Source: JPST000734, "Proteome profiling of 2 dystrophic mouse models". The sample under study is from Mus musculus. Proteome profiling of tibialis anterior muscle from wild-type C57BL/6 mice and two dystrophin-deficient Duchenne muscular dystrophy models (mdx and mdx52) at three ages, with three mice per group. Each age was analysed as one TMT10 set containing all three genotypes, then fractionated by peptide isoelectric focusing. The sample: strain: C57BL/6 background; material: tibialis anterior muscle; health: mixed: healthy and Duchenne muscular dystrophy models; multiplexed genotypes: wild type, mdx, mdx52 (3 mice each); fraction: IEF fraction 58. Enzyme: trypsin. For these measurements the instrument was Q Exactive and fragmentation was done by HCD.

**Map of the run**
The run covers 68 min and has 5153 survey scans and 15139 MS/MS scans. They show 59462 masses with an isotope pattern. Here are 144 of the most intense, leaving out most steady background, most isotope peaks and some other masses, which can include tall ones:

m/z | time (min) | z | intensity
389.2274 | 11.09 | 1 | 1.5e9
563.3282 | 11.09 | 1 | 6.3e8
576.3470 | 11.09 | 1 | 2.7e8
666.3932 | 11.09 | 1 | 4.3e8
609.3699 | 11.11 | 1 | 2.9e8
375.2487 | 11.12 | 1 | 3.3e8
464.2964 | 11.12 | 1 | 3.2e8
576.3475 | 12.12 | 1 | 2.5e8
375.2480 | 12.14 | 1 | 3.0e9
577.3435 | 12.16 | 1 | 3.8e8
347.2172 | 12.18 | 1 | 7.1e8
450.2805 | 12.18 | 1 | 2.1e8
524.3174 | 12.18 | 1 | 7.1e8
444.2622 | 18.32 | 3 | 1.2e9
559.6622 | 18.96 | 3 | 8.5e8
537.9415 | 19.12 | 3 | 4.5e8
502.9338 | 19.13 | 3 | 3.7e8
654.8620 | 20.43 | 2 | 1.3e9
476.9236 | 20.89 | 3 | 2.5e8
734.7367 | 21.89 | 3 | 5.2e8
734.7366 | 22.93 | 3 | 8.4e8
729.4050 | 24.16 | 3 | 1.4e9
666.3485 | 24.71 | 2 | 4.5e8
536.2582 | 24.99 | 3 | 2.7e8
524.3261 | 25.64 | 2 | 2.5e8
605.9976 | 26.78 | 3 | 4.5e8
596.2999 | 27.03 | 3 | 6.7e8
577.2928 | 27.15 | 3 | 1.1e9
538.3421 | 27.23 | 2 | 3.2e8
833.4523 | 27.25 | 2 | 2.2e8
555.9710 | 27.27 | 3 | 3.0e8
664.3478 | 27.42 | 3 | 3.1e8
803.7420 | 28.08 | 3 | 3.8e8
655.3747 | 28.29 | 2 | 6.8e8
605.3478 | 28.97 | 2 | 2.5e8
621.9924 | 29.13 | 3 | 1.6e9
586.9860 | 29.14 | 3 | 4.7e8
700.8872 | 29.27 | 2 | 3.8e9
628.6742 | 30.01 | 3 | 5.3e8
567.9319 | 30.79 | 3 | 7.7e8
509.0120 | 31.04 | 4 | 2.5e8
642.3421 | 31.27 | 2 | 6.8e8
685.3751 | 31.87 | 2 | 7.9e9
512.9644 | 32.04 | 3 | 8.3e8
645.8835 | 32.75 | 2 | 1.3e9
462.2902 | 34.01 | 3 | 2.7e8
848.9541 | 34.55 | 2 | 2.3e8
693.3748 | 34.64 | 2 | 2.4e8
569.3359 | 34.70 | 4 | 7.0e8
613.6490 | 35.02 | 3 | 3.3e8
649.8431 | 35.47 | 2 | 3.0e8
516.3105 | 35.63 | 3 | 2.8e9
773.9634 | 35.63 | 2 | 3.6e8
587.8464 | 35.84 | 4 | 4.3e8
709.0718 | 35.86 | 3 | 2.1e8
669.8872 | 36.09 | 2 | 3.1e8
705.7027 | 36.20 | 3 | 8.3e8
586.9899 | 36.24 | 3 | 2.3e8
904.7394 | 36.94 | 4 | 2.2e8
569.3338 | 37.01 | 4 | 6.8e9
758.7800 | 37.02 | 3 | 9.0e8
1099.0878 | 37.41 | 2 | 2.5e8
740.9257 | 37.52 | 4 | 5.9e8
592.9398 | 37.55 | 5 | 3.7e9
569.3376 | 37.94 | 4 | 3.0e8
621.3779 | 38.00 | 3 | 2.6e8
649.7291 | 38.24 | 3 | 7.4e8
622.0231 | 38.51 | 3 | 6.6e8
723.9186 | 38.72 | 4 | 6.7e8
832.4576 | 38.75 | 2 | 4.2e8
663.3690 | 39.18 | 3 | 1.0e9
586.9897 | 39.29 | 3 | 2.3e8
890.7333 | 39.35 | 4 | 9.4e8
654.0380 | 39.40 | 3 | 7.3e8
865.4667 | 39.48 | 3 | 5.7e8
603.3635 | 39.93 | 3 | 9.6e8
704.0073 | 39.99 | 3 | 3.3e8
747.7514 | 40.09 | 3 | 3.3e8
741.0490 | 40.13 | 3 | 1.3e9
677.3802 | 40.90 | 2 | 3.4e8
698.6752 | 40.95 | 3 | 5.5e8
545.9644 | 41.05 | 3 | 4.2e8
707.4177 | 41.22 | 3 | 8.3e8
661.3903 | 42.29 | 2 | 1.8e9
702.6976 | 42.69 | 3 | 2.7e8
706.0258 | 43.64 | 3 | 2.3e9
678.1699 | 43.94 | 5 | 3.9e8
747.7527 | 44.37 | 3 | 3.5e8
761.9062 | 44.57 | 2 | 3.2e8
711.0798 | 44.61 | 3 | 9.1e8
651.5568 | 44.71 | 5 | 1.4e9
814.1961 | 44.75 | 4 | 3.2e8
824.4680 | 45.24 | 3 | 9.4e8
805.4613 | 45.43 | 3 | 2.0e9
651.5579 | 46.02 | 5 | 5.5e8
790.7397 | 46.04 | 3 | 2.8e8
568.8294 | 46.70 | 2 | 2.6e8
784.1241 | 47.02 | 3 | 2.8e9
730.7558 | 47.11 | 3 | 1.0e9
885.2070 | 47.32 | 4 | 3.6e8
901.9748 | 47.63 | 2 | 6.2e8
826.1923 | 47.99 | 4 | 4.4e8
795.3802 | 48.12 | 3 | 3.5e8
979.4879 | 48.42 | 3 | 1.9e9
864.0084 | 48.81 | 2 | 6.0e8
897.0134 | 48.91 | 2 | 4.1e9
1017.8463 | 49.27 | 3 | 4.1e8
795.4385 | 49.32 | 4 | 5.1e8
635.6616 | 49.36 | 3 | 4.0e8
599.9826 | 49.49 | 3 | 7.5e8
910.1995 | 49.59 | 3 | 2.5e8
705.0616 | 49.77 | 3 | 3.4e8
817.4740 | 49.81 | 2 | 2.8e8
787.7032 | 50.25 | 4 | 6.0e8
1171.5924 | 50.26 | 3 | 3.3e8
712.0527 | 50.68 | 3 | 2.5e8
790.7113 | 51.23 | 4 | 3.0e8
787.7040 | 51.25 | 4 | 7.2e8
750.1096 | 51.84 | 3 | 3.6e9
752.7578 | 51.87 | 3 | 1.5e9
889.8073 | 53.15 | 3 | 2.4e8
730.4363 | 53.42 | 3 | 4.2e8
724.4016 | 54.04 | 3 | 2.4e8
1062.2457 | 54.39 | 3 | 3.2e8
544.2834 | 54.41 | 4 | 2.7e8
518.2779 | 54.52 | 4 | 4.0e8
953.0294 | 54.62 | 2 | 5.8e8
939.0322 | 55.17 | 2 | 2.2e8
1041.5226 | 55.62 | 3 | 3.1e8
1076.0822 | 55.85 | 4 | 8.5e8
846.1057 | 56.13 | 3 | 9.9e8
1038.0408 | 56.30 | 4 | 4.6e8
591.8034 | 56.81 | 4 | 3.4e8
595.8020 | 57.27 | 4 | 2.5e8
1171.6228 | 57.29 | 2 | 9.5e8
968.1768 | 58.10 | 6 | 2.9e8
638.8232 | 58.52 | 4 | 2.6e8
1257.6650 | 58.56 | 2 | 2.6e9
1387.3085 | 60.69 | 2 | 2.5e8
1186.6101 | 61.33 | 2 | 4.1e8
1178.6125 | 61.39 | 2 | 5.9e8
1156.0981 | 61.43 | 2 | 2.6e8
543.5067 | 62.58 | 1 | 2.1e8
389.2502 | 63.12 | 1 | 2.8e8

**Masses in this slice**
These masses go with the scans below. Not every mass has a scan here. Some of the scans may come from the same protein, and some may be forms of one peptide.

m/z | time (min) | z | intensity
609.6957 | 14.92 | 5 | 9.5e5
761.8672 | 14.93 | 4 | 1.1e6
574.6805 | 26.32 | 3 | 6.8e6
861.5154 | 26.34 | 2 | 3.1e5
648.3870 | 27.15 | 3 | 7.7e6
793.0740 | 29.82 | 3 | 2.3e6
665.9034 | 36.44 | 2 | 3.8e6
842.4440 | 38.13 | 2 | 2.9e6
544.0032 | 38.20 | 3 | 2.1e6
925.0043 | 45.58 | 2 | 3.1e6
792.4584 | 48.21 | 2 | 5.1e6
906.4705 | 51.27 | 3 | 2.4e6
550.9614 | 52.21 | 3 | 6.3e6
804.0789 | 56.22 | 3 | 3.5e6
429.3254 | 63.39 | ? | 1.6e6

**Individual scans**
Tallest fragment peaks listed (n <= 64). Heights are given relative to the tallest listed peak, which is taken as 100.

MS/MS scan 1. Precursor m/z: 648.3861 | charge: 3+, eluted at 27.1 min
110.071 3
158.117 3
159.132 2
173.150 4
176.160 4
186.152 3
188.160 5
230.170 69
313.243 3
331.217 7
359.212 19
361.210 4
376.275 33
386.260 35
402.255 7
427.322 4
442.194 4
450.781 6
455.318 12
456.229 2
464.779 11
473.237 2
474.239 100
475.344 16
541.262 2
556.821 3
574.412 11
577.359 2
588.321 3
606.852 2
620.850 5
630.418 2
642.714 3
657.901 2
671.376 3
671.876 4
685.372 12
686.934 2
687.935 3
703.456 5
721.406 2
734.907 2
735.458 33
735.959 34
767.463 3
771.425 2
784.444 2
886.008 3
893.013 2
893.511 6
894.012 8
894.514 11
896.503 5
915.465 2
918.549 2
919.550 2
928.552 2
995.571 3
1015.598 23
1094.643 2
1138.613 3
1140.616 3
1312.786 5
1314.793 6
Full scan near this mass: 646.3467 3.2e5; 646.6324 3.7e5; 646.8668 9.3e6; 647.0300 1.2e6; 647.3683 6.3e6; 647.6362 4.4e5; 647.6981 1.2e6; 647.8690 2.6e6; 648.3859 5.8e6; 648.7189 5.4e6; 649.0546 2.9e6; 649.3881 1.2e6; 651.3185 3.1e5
Interpreted peaks:
376.28: y1+
475.34: y2+
574.41: y3+
703.46: y4+
918.55: y6+
1015.60: y7+
686.93: y8++
735.46: y9++
359.21: b1+
474.24: b2+
928.55: b4+
464.78: b4++
556.82: b6++
620.85: b7++
685.37: b8++
734.91: b9++
784.44: b10++
456.23: b2-H2O+
331.22: a1+
642.71: precursor-NH3+++
427.32: int(PK(tmt)-CO)
442.19: int(PSQE)
455.32: int(PK(tmt))
541.26: int(PSQEV)
767.46: int(PK(tmt)PSQ)
896.50: int(PK(tmt)PSQE)
230.17: intact tag
735.96: y9++ isotope
919.55: y6+ isotope
Likeliest peptide: (tmt)-EDPK(tmt)PSQEVVK(tmt) [0.99]

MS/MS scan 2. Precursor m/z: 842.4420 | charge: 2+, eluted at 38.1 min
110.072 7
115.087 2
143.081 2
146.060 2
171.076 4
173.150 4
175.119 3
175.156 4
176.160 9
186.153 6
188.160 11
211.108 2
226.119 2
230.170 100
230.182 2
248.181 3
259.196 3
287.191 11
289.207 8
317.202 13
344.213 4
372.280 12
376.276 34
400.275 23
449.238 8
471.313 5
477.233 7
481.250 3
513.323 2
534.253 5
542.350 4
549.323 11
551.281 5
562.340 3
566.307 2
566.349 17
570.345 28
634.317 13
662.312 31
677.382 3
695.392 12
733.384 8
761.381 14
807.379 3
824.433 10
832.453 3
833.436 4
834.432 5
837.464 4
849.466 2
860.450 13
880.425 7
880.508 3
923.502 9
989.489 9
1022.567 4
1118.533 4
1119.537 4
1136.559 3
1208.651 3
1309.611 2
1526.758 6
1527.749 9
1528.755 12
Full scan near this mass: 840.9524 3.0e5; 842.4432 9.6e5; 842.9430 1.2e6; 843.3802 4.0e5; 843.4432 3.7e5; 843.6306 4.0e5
Interpreted peaks:
376.28: y1+
566.35: y2+
695.39: y3+
824.43: y4+
923.50: y5+
1022.57: y6+
317.20: b1+
477.23: b2+
534.25: b3+
662.31: b4+
761.38: b5+
860.45: b6+
989.49: b7+
1118.53: b8+
549.32: y2-NH3+
677.38: y3-H2O+
289.21: a1+
449.24: a2+
634.32: a4+
733.38: a5+
832.45: a6+
833.44: precursor-H2O++
230.17: intact tag
1119.54: b8+ isotope
Likeliest peptide: (tmt)-SC(cam)GQVVEEW(kyn)K(tmt) [0.90]

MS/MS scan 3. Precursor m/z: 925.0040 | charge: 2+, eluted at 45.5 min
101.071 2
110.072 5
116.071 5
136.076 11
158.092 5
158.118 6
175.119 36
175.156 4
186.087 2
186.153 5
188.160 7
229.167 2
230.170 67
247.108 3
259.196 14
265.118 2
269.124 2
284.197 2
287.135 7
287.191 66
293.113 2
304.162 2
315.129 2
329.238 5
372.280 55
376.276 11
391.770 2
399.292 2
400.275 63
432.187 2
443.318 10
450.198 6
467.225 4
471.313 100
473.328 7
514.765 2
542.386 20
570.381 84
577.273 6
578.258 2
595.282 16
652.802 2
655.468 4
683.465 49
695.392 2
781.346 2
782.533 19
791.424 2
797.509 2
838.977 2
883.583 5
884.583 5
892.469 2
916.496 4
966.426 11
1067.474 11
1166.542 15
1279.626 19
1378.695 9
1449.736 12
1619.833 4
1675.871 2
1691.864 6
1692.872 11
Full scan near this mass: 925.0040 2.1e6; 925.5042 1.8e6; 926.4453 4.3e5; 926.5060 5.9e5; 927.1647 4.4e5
Interpreted peaks:
175.12: y1+
304.16: y2+
467.23: y3+
595.28: y4+
781.35: y6+
966.43: y8+
1067.47: y9+
1166.54: y10+
1279.63: y11+
1378.70: y12+
1449.74: y13+
287.19: b1+
400.28: b2+
471.31: b3+
570.38: b4+
683.47: b5+
782.53: b6+
883.58: b7+
158.09: y1-NH3+
287.14: y2-NH3+
450.20: y3-NH3+
577.27: y4-H2O+
578.26: y4-NH3+
259.20: a1+
372.28: a2+
443.32: a3+
542.39: a4+
655.47: a5+
916.50: precursor-NH3++
186.09: int(GQ)
265.12: int(YE-CO)
284.20: int(IAV)
293.11: int(YE)
315.13: int(QGE)
101.07: imm. Q
136.08: imm. Y
230.17: intact tag
884.58: b7+ isotope
Likeliest peptide: (tmt)-GIAVIVTGQGEQYER [0.99]

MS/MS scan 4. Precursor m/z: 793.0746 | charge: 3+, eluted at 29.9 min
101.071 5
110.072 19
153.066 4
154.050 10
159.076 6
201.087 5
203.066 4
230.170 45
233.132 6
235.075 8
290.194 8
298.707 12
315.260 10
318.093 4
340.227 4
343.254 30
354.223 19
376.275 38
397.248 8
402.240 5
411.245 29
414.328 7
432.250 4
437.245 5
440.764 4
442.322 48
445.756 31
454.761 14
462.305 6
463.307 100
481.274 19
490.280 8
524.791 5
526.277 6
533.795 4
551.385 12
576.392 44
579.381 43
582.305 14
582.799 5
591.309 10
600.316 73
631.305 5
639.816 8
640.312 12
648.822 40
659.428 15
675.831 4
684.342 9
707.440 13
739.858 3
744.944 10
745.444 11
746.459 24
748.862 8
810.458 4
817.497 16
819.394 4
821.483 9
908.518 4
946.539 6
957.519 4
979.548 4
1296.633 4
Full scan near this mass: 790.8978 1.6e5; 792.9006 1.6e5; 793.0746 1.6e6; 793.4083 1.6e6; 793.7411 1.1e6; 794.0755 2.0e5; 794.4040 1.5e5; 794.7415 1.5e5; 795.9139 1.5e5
Interpreted peaks:
376.28: y1+
463.31: y2+
576.39: y3+
810.46: y5+
343.25: b1+
442.32: b2+
579.38: b3+
290.19: b3++
707.44: b4+
354.22: b4++
821.48: b5+
411.25: b5++
908.52: b6+
454.76: b6++
979.55: b7+
490.28: b7++
533.80: b8++
591.31: b9++
1296.63: b10+
648.82: b10++
684.34: b11++
748.86: b12++
659.43: y4-CH4SO+
746.46: y5-CH4SO+
817.50: y6-CH4SO+
432.25: y6-H2O++
946.54: y7-CH4SO+
402.24: b5-H2O++
445.76: b6-H2O++
481.27: b7-H2O++
524.79: b8-H2O++
582.31: b9-H2O++
582.80: b9-NH3++
639.82: b10-H2O++
640.31: b10-NH3++
675.83: b11-NH3++
739.86: b12-H2O++
315.26: a1+
414.33: a2+
551.39: a3+
159.08: int(SA)
201.09: int(AE)
203.07: int(SD)
235.08: int(SM(ox))
318.09: int(SDD)
101.07: imm. Q
110.07: imm. H
230.17: intact tag
Likeliest peptide: (tmt)-LVHQNSASDDAEASM(ox)ISK(tmt) [0.99]

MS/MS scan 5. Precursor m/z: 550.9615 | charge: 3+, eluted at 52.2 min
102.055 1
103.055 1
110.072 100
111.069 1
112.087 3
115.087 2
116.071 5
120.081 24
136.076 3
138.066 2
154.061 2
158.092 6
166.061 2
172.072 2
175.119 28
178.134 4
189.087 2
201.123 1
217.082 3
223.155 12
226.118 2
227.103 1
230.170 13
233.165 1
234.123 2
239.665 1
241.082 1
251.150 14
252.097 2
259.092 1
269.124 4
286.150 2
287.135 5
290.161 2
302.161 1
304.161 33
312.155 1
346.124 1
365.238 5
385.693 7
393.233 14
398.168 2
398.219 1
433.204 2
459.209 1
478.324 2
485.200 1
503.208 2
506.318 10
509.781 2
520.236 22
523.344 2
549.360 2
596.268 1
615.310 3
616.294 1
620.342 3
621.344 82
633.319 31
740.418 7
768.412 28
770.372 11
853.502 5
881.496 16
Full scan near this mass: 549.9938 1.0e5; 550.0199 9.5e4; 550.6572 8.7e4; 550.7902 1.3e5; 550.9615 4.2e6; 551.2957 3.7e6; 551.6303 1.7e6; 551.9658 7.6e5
Interpreted peaks:
175.12: y1+
304.16: y2+
433.20: y3+
520.24: y4+
633.32: y5+
770.37: y6+
385.69: y6++
393.23: b1+
506.32: b2+
621.34: b3+
768.41: b4+
881.50: b5+
509.78: b6++
158.09: y1-NH3+
286.15: y2-H2O+
287.14: y2-NH3+
503.21: y4-NH3+
615.31: y5-H2O+
616.29: y5-NH3+
365.24: a1+
478.32: a2+
740.42: a4+
853.50: a5+
189.09: int(SE-CO)
201.12: int(LS)
217.08: int(SE)
223.16: int(LH-CO)
241.08: int(EE-H2O)
251.15: int(LH)
259.09: int(EE)
346.12: int(SEE)
398.22: int(FLH)
459.21: int(LSEE)
102.06: imm. E
110.07: imm. H
112.09: imm. R-NH3
120.08: imm. F
136.08: imm. Y
230.17: intact tag
Likeliest peptide: (tmt)-YIDFLHLSEER [0.99]

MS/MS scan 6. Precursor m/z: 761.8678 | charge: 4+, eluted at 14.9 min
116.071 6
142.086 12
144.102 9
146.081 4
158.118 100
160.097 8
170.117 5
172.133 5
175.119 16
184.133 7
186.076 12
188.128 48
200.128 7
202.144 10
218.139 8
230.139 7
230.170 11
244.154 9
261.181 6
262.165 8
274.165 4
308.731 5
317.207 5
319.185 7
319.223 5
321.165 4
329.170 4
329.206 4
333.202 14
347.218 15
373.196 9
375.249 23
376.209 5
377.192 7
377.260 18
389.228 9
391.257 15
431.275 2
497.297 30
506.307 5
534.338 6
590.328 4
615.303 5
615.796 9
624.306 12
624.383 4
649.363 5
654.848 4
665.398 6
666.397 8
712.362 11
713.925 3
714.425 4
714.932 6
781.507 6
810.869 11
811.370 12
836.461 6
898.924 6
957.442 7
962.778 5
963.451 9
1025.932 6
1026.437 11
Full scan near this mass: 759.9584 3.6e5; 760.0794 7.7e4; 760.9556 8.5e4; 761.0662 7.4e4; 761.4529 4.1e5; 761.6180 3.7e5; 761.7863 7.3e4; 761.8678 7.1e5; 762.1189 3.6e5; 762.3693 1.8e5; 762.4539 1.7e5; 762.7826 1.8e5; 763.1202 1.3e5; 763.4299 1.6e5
Interpreted peaks:
175.12: y1+
624.31: y12++
810.87: y16++
1025.93: y20++
781.51: b3+
391.26: b3++
497.30: b5++
590.33: b7++
654.85: b8++
712.36: b9++
898.92: b13++
615.30: y12-H2O++
615.80: y12-NH3++
431.28: b4-NH3++
230.17: intact tag
811.37: y16++ isotope
1026.44: y20++ isotope
Likeliest peptide: (tmt)-GK(tmt)HPDGEEDGNSDQSQASEATGGRR picked at isotope +1 [0.90]

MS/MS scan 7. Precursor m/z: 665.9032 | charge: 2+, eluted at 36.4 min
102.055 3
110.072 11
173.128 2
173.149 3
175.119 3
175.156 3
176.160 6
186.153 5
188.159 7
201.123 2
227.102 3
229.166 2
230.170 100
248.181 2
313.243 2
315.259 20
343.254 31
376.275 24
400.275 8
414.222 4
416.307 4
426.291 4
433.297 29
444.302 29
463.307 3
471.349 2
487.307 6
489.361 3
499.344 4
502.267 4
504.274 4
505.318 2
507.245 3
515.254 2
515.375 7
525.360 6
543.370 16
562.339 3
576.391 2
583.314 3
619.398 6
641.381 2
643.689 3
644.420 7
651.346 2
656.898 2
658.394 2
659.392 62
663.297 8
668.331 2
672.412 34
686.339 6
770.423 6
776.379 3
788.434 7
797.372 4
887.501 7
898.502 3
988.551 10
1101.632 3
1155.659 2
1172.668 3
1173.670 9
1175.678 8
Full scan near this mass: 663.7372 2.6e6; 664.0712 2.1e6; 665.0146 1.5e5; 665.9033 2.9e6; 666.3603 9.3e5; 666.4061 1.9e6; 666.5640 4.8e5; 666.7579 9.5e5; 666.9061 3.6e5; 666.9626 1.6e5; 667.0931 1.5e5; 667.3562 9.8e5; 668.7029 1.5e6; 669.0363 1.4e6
Interpreted peaks:
376.28: y1+
433.30: y2+
562.34: y3+
659.39: y4+
788.43: y5+
887.50: y6+
988.55: y7+
343.25: b1+
444.30: b2+
543.37: b3+
672.41: b4+
898.50: b6+
641.38: y4-H2O+
770.42: y5-H2O+
426.29: b2-H2O+
525.36: b3-H2O+
315.26: a1+
416.31: a2+
515.38: a3+
644.42: a4+
656.90: precursor-H2O++
173.13: int(TV-CO)
201.12: int(TV)
227.10: int(EP)
102.06: imm. E
230.17: intact tag
Likeliest peptide: (tmt)-LTVEPEGK(tmt) [0.99]

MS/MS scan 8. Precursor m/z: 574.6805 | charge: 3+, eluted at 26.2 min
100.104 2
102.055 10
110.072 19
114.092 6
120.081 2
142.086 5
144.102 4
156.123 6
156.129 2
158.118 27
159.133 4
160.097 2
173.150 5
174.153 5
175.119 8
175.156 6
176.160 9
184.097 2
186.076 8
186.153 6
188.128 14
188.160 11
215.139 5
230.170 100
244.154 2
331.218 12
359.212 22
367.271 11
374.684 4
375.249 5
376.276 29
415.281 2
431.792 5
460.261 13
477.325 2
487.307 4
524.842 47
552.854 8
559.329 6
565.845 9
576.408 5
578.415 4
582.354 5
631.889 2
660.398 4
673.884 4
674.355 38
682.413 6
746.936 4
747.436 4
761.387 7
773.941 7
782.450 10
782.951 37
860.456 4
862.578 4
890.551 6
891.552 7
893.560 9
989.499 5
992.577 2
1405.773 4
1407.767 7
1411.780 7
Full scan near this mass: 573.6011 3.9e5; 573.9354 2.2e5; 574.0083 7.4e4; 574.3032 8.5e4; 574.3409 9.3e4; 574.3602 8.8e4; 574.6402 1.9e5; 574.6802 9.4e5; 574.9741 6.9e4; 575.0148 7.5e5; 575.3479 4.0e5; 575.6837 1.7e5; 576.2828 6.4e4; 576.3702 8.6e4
Interpreted peaks:
376.28: y1+
367.27: y2++
862.58: y3+
431.79: y3++
524.84: y5++
582.35: y6++
631.89: y7++
682.41: y8++
359.21: b1+
460.26: b2+
559.33: b3+
674.36: b4+
761.39: b5+
860.46: b6+
989.50: b7+
673.88: b8++
331.22: a1+
102.06: imm. E
230.17: intact tag
Likeliest peptide: (tmt)-ETVDSVEK(tmt)K(tmt) [0.99]

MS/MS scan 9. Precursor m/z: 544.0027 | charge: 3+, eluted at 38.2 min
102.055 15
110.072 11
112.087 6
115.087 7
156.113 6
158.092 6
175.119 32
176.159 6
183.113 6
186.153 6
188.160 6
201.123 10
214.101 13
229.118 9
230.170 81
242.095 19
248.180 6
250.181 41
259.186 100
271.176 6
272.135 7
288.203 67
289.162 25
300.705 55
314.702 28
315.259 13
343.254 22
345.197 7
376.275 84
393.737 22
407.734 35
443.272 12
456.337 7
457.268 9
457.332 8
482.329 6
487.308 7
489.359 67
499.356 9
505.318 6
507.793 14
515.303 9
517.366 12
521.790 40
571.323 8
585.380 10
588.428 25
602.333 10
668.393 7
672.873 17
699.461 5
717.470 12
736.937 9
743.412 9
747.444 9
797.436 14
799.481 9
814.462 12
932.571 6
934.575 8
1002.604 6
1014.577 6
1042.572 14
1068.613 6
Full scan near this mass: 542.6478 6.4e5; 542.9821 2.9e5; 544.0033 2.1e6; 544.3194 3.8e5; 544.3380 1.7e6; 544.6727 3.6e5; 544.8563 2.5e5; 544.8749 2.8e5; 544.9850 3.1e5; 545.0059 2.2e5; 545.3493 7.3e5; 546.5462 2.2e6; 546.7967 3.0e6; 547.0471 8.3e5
Interpreted peaks:
376.28: y1+
489.36: y2+
588.43: y3+
717.47: y4+
1002.60: y7+
343.25: b1+
499.36: b2+
250.18: b2++
314.70: b3++
814.46: b5+
407.73: b5++
457.27: b6++
1042.57: b7+
521.79: b7++
571.32: b8++
699.46: y4-H2O+
482.33: b2-NH3+
668.39: b4-NH3+
797.44: b5-NH3+
315.26: a1+
1014.58: a7+
102.06: imm. E
112.09: imm. R-NH3
230.17: intact tag
Likeliest peptide: (tmt)-IREGEVEVLK(tmt) [0.99]

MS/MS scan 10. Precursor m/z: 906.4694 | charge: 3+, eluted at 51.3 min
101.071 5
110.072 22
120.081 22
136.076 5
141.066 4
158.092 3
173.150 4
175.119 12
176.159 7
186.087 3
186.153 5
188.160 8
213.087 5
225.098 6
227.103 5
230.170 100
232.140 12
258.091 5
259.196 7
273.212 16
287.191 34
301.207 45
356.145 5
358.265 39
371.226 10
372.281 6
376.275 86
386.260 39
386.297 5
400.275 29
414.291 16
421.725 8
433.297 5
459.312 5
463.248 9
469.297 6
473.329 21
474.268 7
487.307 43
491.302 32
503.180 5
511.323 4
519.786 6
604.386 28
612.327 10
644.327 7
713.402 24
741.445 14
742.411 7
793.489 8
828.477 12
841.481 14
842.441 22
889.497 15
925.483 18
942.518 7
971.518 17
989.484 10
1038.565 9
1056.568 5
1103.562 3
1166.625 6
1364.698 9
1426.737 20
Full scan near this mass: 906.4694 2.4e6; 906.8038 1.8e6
Interpreted peaks:
376.28: y1+
491.30: y2+
604.39: y3+
741.45: y4+
371.23: y4++
828.48: y5+
942.52: y6+
1056.57: y7+
301.21: b1+
400.28: b2+
487.31: b3+
713.40: b5+
842.44: b6+
989.48: b7+
358.27: y1-H2O+
463.25: y6-NH3++
469.30: b3-H2O+
925.48: b7-CH4SO+
1038.57: b8-CH4SO+
1166.63: b9-CH4SO+
273.21: a1+
372.28: a2+
459.31: a3+
158.09: int(QG-CO)
186.09: int(QG)
225.10: int(SH)
227.10: int(PE)
356.15: int(PEE)
503.18: int(PEEM(ox))
101.07: imm. Q
110.07: imm. H
120.08: imm. F
230.17: intact tag
Likeliest peptide: (tmt)-AVSPEEM(ox)LQGFLNNNSHLDK(tmt) [0.99]

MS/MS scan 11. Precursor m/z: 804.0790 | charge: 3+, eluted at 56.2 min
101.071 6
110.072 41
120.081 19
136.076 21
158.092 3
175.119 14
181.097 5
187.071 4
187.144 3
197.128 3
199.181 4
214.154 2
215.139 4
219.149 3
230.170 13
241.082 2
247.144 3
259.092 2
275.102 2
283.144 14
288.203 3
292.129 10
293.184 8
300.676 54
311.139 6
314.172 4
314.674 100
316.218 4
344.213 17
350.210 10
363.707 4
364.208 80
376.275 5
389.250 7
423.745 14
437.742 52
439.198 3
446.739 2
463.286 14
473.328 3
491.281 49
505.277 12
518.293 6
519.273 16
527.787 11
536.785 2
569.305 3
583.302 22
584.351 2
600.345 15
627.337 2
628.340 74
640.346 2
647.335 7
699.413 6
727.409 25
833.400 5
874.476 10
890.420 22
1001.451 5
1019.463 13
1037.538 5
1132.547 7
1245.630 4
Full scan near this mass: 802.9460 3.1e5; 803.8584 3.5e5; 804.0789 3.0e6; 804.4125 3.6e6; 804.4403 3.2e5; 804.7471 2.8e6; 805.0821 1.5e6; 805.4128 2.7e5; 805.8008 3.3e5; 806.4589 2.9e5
Interpreted peaks:
175.12: y1+
288.20: y2+
389.25: y3+
518.29: y4+
647.34: y5+
833.40: y7+
890.42: y8+
1019.46: y9+
1132.55: y10+
1245.63: y11+
344.21: b1+
491.28: b2+
628.34: b3+
314.67: b3++
727.41: b4+
364.21: b4++
874.48: b5+
437.74: b5++
1037.54: b6+
519.27: b6++
583.30: b7++
158.09: y1-NH3+
1001.45: y9-H2O+
316.22: a1+
463.29: a2+
600.35: a3+
699.41: a4+
187.07: int(EG)
187.14: int(TL-CO)
197.13: int(TL-H2O)
215.14: int(TL)
219.15: int(VF-CO)
241.08: int(EE-H2O)
247.14: int(VF)
259.09: int(EE)
283.14: int(FY-CO)
292.13: int(YQ)
311.14: int(FY)
439.20: int(FYQ)
101.07: imm. Q
110.07: imm. H
120.08: imm. F
136.08: imm. Y
230.17: intact tag
Likeliest peptide: (tmt)-NFHVFYQLLEGGEEETLR [0.99]

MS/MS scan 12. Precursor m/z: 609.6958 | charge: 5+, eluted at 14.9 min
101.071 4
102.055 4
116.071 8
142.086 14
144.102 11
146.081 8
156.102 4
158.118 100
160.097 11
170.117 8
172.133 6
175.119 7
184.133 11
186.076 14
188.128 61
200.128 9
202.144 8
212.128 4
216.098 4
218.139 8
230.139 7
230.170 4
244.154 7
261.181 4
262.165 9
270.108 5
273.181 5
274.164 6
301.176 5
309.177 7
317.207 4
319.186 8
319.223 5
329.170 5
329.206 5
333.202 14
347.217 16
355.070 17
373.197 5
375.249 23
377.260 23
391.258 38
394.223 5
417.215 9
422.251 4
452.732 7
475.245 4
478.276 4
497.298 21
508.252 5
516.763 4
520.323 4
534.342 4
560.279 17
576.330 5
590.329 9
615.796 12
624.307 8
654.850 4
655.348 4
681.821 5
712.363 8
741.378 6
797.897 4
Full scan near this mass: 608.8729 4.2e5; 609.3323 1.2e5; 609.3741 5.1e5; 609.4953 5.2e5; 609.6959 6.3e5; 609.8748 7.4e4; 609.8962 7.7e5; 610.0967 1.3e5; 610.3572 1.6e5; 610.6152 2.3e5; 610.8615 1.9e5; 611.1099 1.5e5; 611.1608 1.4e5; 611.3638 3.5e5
Interpreted peaks:
175.12: y1+
309.18: y6++
417.22: y8++
452.73: y9++
516.76: y10++
560.28: y11++
624.31: y12++
681.82: y13++
391.26: b3++
497.30: b5++
590.33: b7++
654.85: b8++
712.36: b9++
475.25: b9+++
797.90: b11++
508.25: y10-NH3++
615.80: y12-NH3++
216.10: int(TGG)
270.11: int(PDG)
101.07: imm. Q
102.06: imm. E
230.17: intact tag
655.35: b8++ isotope
Likeliest peptide: (tmt)-GK(tmt)HPDGEEDGNSDQSQASEATGGRR picked at isotope +1 [0.99]

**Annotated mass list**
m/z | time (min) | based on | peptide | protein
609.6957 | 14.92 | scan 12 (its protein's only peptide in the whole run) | (tmt)-GK(tmt)HPDGEEDGNSDQSQASEATGGRR picked at isotope +1 | Maged2 (rests on one peptide)
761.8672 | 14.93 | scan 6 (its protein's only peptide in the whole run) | (tmt)-GK(tmt)HPDGEEDGNSDQSQASEATGGRR picked at isotope +1 | Maged2 (rests on one peptide)
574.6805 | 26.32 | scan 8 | (tmt)-ETVDSVEK(tmt)K(tmt) | Lamb1
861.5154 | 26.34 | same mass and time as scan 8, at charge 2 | (tmt)-ETVDSVEK(tmt)K(tmt) | Lamb1
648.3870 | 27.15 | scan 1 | (tmt)-EDPK(tmt)PSQEVVK(tmt) | Smyd1
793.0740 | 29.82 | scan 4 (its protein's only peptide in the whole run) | (tmt)-LVHQNSASDDAEASM(ox)ISK(tmt) | Cul1 (rests on one peptide)
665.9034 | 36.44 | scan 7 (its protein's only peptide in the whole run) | (tmt)-LTVEPEGK(tmt) | Supv3l1 (rests on one peptide)
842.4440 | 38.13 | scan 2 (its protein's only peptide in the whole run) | (tmt)-SC(cam)GQVVEEW(kyn)K(tmt) | Atp1b2 (rests on one peptide)
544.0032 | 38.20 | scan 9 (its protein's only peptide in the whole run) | (tmt)-IREGEVEVLK(tmt) | Cavin1 (rests on one peptide)
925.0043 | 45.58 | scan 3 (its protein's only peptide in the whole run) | (tmt)-GIAVIVTGQGEQYER | Spast (rests on one peptide)
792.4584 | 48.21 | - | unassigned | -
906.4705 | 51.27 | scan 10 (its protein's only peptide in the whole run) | (tmt)-AVSPEEM(ox)LQGFLNNNSHLDK(tmt) | Serhl (rests on one peptide)
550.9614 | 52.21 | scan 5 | (tmt)-YIDFLHLSEER | Smyd1
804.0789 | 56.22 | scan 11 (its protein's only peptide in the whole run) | (tmt)-NFHVFYQLLEGGEEETLR | Myo1c (rests on one peptide)
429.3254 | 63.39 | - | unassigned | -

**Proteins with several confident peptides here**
- Scans 1 and 5: 2 peptides of Histone-lysine N-methyltransferase Smyd1 (Smyd1, P97443). These scans cover residues 252-262 and 293-303 of its 490 residues.